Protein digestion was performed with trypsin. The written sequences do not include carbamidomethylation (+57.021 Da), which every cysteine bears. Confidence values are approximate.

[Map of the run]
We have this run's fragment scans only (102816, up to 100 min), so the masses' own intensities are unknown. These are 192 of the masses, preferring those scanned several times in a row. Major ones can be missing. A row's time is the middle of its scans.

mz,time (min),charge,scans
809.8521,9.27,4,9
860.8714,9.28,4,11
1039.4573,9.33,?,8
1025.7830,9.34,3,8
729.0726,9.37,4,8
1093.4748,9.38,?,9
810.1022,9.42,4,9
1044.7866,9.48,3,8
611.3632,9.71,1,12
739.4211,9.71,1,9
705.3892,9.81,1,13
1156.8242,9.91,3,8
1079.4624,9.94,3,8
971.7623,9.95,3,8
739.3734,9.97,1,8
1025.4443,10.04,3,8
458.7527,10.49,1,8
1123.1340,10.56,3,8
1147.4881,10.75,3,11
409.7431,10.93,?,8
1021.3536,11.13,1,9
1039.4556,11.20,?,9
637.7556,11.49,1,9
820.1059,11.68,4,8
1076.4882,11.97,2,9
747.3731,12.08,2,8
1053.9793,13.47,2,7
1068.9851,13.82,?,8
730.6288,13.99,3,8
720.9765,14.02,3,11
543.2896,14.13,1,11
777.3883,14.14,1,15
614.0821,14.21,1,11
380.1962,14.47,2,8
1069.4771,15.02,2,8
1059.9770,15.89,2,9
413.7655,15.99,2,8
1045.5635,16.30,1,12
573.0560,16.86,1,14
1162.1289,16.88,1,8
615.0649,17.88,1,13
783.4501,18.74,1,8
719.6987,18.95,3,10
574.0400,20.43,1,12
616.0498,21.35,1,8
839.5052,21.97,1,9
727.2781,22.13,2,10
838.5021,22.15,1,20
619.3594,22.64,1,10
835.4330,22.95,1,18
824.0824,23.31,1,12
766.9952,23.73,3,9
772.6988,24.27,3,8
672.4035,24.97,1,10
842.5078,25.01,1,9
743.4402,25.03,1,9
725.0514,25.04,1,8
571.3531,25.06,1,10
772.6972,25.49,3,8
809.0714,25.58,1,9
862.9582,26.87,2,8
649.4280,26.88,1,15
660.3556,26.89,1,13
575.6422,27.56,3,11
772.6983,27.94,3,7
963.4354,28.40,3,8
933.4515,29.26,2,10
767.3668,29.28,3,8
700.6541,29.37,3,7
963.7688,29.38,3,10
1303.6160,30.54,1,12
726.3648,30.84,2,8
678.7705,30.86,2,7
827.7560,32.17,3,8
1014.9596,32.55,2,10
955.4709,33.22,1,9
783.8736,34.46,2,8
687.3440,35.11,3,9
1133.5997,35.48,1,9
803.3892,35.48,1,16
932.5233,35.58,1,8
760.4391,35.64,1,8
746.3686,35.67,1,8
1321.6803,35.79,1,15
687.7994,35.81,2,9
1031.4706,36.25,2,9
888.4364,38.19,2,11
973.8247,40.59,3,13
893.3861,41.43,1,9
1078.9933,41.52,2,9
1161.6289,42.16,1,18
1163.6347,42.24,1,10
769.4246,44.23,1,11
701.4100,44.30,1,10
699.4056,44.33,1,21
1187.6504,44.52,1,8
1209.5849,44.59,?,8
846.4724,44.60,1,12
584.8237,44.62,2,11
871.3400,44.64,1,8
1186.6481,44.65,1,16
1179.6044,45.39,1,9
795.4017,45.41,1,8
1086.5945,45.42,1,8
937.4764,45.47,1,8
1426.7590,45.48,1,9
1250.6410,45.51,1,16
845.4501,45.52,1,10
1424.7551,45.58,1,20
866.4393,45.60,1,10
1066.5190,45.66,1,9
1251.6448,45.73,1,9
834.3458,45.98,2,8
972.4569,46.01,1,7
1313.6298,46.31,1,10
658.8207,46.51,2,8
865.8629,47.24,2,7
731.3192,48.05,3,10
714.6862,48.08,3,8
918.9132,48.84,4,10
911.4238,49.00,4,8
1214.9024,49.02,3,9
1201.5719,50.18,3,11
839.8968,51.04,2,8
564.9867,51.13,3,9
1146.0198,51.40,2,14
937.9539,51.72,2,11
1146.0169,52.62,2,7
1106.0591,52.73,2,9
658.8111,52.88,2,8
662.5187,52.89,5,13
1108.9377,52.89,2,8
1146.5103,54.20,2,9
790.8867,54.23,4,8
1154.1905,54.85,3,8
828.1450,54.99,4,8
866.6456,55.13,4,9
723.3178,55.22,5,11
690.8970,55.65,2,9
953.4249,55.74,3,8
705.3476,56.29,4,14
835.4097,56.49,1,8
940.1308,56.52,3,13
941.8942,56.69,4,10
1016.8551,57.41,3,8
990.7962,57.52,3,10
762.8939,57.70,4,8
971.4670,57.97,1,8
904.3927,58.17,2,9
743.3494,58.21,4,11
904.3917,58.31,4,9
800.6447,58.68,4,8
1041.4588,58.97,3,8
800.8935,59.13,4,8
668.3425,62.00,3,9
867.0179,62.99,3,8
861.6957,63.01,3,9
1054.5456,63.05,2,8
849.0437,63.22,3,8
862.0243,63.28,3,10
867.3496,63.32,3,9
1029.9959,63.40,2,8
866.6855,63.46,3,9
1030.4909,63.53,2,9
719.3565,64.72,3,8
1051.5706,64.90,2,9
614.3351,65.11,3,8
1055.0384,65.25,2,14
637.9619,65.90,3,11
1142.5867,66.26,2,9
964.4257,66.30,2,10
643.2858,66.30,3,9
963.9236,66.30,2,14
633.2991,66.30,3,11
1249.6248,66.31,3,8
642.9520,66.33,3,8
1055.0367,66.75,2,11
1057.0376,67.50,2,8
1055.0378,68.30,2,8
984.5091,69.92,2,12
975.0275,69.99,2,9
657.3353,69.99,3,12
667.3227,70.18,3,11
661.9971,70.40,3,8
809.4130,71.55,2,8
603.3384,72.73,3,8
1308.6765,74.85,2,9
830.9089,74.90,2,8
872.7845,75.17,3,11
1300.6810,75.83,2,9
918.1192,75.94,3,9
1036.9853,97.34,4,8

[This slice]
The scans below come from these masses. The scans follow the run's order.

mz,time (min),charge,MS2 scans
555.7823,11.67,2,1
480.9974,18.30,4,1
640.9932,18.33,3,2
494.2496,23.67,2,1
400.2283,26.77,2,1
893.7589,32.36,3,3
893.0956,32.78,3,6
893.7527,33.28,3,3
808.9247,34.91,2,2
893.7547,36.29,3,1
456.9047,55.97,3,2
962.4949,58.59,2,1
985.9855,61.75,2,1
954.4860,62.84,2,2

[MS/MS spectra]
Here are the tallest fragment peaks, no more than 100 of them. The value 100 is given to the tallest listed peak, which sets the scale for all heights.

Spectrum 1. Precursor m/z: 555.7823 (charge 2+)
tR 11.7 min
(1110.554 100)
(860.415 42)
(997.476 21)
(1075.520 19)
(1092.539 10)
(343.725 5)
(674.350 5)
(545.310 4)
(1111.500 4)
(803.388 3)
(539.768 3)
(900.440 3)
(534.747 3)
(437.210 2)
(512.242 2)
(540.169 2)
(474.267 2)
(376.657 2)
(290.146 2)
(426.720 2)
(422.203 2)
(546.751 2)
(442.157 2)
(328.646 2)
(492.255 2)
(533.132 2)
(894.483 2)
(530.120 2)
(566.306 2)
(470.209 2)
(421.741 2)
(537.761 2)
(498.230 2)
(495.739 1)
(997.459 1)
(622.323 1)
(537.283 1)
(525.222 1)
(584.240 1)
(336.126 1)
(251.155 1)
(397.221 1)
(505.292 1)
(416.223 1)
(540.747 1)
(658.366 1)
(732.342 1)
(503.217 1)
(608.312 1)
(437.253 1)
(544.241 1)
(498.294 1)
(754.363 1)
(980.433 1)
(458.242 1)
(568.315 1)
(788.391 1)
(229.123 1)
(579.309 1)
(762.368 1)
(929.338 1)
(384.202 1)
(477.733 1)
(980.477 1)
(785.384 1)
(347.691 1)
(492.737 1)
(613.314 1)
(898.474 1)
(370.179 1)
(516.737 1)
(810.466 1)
Sequence: LHGEEAALDR (almost certain, 99%)
Labelled peaks: 251.155 is b2, 290.146 is y2, 422.203 is y8-NH3(2+), 437.210 is b4, 474.267 is y4, 545.310 is y5, 674.350 is y6, 785.384 is y7-H2O, 803.388 is y7, 860.415 is y8, 980.433 is y9-NH3, 997.476 is y9, 1110.554 is precursor

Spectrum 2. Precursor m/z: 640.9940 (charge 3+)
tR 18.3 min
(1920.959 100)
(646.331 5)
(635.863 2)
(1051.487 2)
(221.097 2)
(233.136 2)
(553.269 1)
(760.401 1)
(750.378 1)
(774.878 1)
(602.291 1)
Sequence: RTGETTAFGEPKPGPYGR (about even, 60%)
Labelled peaks: 646.331 is y6, 1920.959 is precursor

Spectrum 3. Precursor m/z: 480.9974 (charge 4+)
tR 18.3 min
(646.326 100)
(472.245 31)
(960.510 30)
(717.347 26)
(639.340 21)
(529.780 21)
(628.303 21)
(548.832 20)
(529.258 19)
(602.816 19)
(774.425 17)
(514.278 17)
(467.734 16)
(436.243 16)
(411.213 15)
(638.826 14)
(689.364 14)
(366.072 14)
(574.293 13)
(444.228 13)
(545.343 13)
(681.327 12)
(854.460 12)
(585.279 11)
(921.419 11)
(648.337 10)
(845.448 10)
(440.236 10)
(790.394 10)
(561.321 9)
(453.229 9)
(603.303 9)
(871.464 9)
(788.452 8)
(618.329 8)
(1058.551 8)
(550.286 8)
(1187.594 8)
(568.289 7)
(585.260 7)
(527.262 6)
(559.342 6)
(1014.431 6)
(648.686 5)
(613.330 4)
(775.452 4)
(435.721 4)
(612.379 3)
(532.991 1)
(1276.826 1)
Sequence: RTGETTAFGEPKPGPYGR (highly likely, 90%)
Labelled peaks: 436.243 is y8(2+), 444.228 is b4, 527.262 is b5-H2O, 602.816 is y11(2+), 628.303 is b6-H2O, 646.326 is b6, 717.347 is b7, 774.425 is y7, 854.460 is y8-NH3, 871.464 is y8, 1187.594 is y11-NH3

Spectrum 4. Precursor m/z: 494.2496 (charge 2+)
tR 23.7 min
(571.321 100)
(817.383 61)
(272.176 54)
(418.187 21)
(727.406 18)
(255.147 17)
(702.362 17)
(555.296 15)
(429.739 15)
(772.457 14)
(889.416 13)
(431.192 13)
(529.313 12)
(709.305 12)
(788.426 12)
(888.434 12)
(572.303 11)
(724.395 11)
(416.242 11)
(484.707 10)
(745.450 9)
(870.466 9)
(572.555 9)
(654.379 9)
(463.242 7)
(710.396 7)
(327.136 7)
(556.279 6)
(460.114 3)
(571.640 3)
Sequence: VADMLADPR (almost certain, 99%)
Labelled peaks: 255.147 is y2-NH3, 272.176 is y2, 571.321 is y5, 702.362 is y6, 817.383 is y7, 888.434 is y8

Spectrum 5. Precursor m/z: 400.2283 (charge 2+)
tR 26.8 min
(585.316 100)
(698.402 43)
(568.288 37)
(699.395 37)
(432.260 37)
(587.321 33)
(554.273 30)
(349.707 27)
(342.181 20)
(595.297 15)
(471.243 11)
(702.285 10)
Sequence: unassigned

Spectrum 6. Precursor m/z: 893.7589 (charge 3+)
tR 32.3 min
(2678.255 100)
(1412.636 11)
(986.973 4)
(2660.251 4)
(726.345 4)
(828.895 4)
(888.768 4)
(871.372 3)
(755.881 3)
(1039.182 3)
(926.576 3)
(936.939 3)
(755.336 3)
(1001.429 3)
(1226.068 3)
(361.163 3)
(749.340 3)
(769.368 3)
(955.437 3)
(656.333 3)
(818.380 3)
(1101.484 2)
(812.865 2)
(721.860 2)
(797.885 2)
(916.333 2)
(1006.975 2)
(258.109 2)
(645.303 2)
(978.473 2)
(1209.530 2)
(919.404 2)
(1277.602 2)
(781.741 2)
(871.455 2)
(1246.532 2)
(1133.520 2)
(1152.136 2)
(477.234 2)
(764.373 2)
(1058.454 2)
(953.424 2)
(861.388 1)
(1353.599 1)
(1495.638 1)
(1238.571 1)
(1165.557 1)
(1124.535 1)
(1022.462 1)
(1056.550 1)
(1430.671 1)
Sequence: VQWKVDN[+0.9840]ALQSGNSQESVTEQDSK isolated at M+1 (about even, 40%); VQWKVDNALQ[+0.9840]SGNSQESVTEQDSK isolated at M+1 (less likely, 15%); VQ[+0.9840]WKVDN[+0.9840]ALQSGNSQESVTEQDSK (less likely, 15%)
Labelled peaks for the leading candidate: 477.234 is y4, 755.881 is b14-H2O(2+), 828.895 is b15(2+), 936.939 is b17(2+), 953.424 is y18-NH3(2+), 1022.462 is y9, 1124.535 is y21-NH3(2+), 1165.557 is b21(2+), 1226.068 is y22(2+), 1495.638 is y14, 2678.255 is precursor

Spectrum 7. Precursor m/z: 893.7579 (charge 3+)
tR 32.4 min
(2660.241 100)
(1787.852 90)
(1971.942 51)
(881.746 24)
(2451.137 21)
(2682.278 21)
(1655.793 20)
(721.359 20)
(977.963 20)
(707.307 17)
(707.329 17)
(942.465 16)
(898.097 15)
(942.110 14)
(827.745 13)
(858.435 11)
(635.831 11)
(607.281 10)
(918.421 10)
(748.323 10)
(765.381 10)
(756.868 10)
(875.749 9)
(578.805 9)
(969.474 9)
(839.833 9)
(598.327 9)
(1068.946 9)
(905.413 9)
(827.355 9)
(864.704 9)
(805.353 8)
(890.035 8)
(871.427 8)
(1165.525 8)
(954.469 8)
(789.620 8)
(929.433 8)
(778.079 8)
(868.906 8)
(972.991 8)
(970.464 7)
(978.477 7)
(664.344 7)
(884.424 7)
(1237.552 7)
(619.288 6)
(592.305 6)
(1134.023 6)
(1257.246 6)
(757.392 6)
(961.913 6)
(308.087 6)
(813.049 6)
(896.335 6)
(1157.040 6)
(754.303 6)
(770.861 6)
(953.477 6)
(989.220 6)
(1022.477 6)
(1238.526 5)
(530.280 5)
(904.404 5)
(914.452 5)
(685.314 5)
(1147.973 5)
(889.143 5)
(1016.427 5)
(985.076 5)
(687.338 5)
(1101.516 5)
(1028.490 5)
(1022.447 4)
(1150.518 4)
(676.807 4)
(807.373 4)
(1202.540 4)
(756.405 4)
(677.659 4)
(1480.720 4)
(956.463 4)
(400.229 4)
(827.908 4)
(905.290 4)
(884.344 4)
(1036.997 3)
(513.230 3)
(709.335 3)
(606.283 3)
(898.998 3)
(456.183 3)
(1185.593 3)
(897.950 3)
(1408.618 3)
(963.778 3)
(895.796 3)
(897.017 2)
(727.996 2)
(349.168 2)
Sequence: VQ[+0.9840]WKVDNALQSGNSQESVTEQDSK isolated at M+1 (highly likely, 90%)
Labelled peaks: 349.168 is y3, 592.305 is b10(2+), 606.283 is y5, 607.281 is y5+i, 619.288 is y11(2+), 635.831 is b11(2+), 664.344 is b12(2+), 707.329 is y6, 721.359 is b13(2+), 748.323 is y14(2+), 757.392 is b6, 868.906 is y16(2+), 871.427 is b7, 884.424 is b16-H2O(2+), 904.404 is y17(2+), 942.465 is b8, 977.963 is b18-NH3(2+), 1022.477 is y9, 1028.490 is b19-NH3(2+), 1036.997 is b19(2+), 1101.516 is b20(2+), 1150.518 is y10, 1157.040 is b21-NH3(2+), 1237.552 is y11, 1408.618 is y13, 1971.942 is b18

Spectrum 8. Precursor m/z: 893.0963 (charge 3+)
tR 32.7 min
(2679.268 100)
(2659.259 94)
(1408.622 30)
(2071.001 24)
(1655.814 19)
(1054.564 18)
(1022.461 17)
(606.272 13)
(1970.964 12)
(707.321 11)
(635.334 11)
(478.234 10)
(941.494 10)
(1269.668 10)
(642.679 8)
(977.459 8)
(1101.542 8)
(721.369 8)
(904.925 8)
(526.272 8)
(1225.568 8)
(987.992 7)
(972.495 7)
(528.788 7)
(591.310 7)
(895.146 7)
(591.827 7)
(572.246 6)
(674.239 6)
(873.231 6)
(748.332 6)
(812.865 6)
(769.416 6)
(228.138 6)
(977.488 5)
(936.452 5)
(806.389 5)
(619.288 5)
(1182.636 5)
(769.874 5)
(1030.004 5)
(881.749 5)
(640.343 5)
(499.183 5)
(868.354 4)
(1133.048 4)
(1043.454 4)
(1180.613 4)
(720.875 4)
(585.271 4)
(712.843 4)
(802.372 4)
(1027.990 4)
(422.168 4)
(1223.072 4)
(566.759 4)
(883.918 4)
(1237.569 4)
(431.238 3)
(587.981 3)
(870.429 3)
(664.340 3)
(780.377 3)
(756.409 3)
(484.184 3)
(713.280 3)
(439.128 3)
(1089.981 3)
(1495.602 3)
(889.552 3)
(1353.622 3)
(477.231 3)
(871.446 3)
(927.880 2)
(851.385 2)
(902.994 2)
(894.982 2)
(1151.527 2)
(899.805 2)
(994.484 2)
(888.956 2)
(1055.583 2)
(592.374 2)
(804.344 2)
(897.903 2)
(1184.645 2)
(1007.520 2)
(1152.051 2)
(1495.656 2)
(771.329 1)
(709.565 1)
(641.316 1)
Sequence: VQWKVDNALQSGNSQESVTEQDSK (almost certain, 99%)
Labelled peaks: 228.138 is b2, 477.231 is y4, 566.759 is y10-H2O(2+), 591.827 is b10(2+), 606.272 is y5, 619.288 is y11(2+), 635.334 is b11(2+), 707.321 is y6, 720.875 is b13(2+), 748.332 is y14(2+), 756.409 is b6, 806.389 is y7, 883.918 is b16-H2O(2+), 936.452 is b17(2+), 941.494 is b8, 977.459 is b18-NH3(2+), 1022.461 is y9, 1027.990 is b19-NH3(2+), 1054.564 is b9, 1182.636 is b10, 1225.568 is y22(2+), 1237.569 is y11, 1269.668 is b11, 1408.622 is y13, 1495.656 is y14, 1655.814 is b15, 1970.964 is b18

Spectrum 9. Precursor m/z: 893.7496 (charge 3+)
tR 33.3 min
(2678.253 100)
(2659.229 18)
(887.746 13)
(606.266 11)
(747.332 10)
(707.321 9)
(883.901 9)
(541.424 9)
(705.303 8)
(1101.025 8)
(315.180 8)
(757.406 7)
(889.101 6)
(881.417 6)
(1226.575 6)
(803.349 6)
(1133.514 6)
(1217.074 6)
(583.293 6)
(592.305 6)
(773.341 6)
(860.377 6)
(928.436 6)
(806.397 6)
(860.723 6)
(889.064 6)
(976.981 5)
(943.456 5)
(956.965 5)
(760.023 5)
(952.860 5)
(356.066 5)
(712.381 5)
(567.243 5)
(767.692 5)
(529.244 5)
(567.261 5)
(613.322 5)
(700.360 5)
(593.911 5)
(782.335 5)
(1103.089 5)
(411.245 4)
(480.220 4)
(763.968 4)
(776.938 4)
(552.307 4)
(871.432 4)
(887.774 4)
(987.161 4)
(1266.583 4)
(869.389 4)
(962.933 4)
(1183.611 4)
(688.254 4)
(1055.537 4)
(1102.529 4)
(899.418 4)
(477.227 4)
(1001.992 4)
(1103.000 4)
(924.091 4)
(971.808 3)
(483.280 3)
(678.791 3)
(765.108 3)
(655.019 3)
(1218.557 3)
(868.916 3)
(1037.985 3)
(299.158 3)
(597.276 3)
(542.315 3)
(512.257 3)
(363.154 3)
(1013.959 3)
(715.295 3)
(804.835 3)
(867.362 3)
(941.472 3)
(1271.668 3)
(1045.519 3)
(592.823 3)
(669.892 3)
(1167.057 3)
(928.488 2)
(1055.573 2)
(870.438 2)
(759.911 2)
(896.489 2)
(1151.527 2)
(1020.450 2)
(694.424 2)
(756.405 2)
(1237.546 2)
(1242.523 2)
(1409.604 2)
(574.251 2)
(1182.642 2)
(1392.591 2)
Compared with scan 8, the neutral mass is about 1.96 Da heavier. Recurring here: scan 8's b6, y4, y5, y6, y7 and y11. Moved by the same mass, divided by the ion's charge: scan 8's y22(2+) to 1226.575.
Sequence: VQWKVDN[+0.9840]ALQSGN[+0.9840]SQESVTEQDSK (highly likely, 90%); VQWKVDN[+0.9840]ALQSGNSQ[+0.9840]ESVTEQDSK (less likely, 5%)
Labelled peaks for the leading candidate: 477.227 is y4, 542.315 is b4, 567.243 is y10-NH3(2+), 583.293 is b10-H2O(2+), 592.305 is b10(2+), 606.266 is y5, 705.303 is y13(2+), 707.321 is y6, 756.405 is b6, 806.397 is y7, 860.377 is y16-H2O(2+), 860.723 is y23(3+), 869.389 is y16(2+), 871.432 is b7, 887.746 is precursor-H2O(3+), 928.436 is b17-H2O(2+), 1055.537 is b9, 1133.514 is y21(2+), 1183.611 is b10, 1226.575 is y22(2+), 1237.546 is y11, 1392.591 is y13-NH3, 1409.604 is y13

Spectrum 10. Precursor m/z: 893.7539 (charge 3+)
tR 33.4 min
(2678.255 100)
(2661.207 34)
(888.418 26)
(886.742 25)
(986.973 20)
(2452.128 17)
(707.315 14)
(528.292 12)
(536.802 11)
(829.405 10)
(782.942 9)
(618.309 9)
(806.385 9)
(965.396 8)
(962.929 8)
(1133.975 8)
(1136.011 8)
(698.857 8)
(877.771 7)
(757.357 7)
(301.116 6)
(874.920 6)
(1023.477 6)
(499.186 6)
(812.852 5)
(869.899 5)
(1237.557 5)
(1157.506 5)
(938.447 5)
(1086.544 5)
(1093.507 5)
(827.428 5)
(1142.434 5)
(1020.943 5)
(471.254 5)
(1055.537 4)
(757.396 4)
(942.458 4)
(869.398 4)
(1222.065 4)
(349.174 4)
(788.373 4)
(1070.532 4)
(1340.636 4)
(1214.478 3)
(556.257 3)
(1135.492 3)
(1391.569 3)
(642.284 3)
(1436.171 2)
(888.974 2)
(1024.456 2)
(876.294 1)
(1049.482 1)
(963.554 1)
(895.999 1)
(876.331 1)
Sequence: VQ[+0.9840]WKVDNALQSGN[+0.9840]SQESVTEQDSK (about even, 45%); VQWKVDN[+0.9840]ALQSGN[+0.9840]SQESVTEQDSK (less likely, 20%); VQ[+0.9840]WKVDNALQ[+0.9840]SGNSQESVTEQDSK (less likely, 10%)
Labelled peaks for the leading candidate: 301.116 is DNA internal, 349.174 is y3, 707.315 is y6, 757.396 is b6, 788.373 is y7-H2O, 806.385 is y7, 812.852 is y15(2+), 829.405 is b15(2+), 869.398 is y16(2+), 869.899 is y16(2+)+i, 942.458 is b8, 986.973 is b18(2+), 1055.537 is b9, 1093.507 is b20-NH3(2+), 1157.506 is b21-NH3(2+), 1237.557 is y11, 1391.569 is y13-H2O

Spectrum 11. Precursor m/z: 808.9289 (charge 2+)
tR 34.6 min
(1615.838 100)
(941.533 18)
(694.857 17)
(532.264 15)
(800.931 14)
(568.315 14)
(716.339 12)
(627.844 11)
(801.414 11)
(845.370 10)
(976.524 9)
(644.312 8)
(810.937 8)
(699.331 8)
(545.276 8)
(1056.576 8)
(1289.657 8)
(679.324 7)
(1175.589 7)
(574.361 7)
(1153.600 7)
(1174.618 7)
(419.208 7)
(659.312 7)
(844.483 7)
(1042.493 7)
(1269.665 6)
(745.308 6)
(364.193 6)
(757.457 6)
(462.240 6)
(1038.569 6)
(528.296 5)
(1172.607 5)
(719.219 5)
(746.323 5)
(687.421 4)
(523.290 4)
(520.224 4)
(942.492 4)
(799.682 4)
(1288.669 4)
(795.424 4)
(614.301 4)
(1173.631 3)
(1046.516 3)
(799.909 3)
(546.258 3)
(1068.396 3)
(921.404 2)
Sequence: unidentified

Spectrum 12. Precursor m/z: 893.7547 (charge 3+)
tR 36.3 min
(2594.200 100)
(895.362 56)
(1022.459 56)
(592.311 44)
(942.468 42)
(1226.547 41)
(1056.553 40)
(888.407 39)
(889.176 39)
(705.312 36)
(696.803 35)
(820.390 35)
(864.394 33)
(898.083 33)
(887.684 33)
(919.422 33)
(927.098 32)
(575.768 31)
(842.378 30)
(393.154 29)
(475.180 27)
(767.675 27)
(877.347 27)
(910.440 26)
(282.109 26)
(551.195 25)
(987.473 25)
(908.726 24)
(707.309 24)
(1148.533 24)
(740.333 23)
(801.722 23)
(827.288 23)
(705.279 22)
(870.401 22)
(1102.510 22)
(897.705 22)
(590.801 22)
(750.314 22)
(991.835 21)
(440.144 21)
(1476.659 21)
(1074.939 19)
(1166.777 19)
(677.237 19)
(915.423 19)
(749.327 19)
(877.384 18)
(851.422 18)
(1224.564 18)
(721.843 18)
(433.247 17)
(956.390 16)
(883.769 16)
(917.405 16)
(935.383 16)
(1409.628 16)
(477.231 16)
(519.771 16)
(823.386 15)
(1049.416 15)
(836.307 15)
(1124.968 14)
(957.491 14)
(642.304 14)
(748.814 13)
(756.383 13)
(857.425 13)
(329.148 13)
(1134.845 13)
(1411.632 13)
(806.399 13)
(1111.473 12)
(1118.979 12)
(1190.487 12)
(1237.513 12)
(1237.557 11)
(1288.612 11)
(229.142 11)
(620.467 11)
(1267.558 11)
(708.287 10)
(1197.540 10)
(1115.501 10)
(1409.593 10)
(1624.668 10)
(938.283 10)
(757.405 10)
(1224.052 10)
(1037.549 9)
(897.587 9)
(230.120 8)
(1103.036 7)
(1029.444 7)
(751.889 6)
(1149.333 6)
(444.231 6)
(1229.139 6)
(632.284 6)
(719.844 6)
Same precursor as scan 9, but 3 min later. Recurring here: that scan's b10(2+), y4, y6, y7, y11, y13 and y13(2+).
Sequence: VQWKVDN[+0.9840]ALQSGN[+0.9840]SQESVTEQDSK (more likely than not, 65%); VQ[+0.9840]WKVDNALQSGN[+0.9840]SQESVTEQDSK (less likely, 10%)
Labelled peaks for the leading candidate: 477.231 is y4, 519.771 is b9-NH3(2+), 575.768 is y10(2+), 592.311 is b10(2+), 696.803 is y13-NH3(2+), 705.312 is y13(2+), 707.309 is y6, 721.843 is b13(2+), 748.814 is y14(2+), 806.399 is y7, 820.390 is b15-H2O(2+), 942.468 is b8, 1022.459 is y9, 1037.549 is b9-H2O, 1226.547 is y22(2+), 1237.557 is y11, 1409.593 is y13, 1624.668 is y15

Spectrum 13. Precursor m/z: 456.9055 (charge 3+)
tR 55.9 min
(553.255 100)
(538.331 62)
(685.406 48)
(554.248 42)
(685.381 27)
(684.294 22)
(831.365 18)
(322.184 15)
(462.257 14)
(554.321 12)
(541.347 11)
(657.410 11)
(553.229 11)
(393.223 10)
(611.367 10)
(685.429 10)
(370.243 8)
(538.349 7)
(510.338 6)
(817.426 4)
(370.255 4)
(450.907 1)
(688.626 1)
Sequence: KGIAPAFMCAFR (almost certain, 99%)
Labelled peaks: 322.184 is y2, 370.243 is b4, 393.223 is y3, 450.907 is precursor-H2O(3+), 510.338 is a6, 538.331 is b6, 553.255 is y4, 657.410 is a7, 684.294 is y5, 685.406 is b7, 831.365 is y6

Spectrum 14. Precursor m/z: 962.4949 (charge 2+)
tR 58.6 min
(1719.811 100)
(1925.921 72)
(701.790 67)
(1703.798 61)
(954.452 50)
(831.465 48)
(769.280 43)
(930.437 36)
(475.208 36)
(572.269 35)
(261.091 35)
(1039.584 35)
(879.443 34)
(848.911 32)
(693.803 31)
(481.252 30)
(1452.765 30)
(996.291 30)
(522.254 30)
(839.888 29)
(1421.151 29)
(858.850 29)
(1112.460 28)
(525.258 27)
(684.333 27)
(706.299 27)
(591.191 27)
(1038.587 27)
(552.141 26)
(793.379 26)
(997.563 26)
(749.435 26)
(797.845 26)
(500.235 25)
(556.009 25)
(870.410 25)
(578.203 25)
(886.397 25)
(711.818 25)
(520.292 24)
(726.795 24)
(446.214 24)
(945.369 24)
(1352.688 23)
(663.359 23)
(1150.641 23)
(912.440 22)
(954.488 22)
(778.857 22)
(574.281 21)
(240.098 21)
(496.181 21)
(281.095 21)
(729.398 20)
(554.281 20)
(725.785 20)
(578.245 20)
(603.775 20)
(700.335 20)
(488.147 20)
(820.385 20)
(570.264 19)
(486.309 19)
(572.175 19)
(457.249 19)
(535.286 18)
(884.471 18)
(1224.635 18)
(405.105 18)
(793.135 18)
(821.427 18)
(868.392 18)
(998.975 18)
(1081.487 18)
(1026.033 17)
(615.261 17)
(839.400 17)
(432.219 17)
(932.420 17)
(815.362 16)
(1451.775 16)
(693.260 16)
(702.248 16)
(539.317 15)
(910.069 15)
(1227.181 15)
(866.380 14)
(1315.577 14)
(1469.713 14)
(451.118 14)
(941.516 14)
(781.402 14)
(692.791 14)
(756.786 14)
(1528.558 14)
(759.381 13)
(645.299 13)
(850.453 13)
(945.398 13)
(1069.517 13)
Sequence: DM[+15.9949]PIVQDAPPPGGFPTIR (highly likely, 90%)
Labelled peaks: 486.309 is y4, 572.269 is b5, 700.335 is b6, 729.398 is y7-H2O, 815.362 is b7, 831.465 is y16(2+), 868.392 is b8-H2O, 886.397 is b8, 941.516 is y9, 1038.587 is y10, 1224.635 is y12, 1352.688 is y13, 1451.775 is y14

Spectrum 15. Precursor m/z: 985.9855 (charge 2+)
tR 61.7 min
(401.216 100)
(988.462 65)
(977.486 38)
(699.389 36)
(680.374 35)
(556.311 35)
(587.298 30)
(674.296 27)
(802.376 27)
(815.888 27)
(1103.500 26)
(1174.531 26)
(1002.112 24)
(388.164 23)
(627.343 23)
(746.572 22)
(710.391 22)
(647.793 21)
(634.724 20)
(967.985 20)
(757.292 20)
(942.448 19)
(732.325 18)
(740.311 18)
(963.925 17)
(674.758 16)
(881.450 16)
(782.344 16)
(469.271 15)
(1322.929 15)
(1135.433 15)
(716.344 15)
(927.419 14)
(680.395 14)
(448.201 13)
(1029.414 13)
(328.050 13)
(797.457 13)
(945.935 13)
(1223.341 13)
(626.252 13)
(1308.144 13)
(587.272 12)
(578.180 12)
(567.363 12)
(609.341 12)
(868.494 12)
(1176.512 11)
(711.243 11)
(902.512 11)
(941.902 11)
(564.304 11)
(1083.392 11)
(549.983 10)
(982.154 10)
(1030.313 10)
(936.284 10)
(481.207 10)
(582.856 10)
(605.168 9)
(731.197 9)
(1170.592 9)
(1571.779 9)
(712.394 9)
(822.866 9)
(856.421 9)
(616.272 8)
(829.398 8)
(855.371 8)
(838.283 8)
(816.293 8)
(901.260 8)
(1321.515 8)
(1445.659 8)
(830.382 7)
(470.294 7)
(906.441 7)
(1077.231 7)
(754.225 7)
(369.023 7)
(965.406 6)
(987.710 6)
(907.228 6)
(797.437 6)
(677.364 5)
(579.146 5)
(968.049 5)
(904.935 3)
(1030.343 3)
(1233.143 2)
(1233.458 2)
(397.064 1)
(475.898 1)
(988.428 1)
Sequence: AAVVGAGTAVADWSQWPER (almost certain, 99%)
Labelled peaks: 401.216 is y3, 469.271 is b6, 587.298 is y4, 609.341 is b8-H2O, 627.343 is b8, 680.374 is b9-H2O, 797.457 is b10, 802.376 is y6, 815.888 is y15(2+), 856.421 is y16-H2O(2+), 868.494 is b11, 906.441 is y17-NH3(2+), 977.486 is precursor-NH3(2+), 988.462 is y7, 1103.500 is y8, 1174.531 is y9, 1445.659 is y12

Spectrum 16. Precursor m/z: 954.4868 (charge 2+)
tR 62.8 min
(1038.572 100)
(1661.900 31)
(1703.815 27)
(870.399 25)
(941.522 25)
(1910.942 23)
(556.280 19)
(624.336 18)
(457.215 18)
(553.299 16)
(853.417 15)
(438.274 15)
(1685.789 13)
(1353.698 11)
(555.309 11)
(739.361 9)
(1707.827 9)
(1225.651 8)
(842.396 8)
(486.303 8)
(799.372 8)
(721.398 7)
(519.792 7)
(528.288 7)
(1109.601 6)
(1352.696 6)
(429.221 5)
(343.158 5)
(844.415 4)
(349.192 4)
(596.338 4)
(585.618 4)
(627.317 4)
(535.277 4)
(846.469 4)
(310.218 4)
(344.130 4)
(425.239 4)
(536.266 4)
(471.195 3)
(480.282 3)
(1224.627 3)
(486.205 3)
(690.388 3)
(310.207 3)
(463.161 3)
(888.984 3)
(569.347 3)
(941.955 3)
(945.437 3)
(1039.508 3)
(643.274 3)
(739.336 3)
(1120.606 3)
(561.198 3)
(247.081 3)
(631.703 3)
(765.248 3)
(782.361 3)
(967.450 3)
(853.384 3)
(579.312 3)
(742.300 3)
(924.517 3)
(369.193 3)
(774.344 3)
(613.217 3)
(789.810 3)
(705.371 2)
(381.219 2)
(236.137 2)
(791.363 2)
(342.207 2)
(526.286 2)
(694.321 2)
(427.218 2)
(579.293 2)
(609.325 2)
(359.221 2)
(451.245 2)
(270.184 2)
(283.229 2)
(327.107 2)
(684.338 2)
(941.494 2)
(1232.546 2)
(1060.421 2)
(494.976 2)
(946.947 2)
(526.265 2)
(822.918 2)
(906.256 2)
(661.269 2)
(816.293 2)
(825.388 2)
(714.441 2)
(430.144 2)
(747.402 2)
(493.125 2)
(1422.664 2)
Against scan 14, the neutral mass is about 16.02 Da lighter. Recurring here: that scan's y4, y9, y10, y12 and y13. Shifted by that mass: scan 14's b8 to 870.399.
Sequence: DMPIVQDAPPPGGFPTIR (almost certain, 99%)
Labelled peaks: 343.158 is VQD internal, 344.130 is b3, 438.274 is PIVQ internal, 457.215 is b4, 486.303 is y4, 519.792 is y10(2+), 528.288 is a5, 553.299 is PIVQD internal, 555.309 is y11(2+), 556.280 is b5, 624.336 is PIVQDA internal, 684.338 is b6, 690.388 is y6, 747.402 is y7, 799.372 is b7, 853.384 is b8-NH3, 870.399 is b8, 941.522 is y9, 967.450 is b9, 1038.572 is y10, 1109.601 is y11, 1224.627 is y12, 1352.696 is y13, 1422.664 is b14, 1661.900 is y16

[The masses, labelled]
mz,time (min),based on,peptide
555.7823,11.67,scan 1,LHGEEAALDR
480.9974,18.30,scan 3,RTGETTAFGEPKPGPYGR
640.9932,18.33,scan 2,RTGETTAFGEPKPGPYGR (uncertain)
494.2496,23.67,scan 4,VADMLADPR
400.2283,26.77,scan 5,unknown
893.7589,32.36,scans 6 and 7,VQ[+0.9840]WKVDNALQSGNSQESVTEQDSK isolated at M+1
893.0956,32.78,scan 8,VQWKVDNALQSGNSQESVTEQDSK
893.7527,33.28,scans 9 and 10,VQWKVDN[+0.9840]ALQSGN[+0.9840]SQESVTEQDSK (site uncertain)
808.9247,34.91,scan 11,unknown
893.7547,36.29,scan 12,VQWKVDN[+0.9840]ALQSGN[+0.9840]SQESVTEQDSK (uncertain)
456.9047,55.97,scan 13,KGIAPAFMCAFR
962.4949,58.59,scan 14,DM[+15.9949]PIVQDAPPPGGFPTIR
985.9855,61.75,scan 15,AAVVGAGTAVADWSQWPER
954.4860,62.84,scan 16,DMPIVQDAPPPGGFPTIR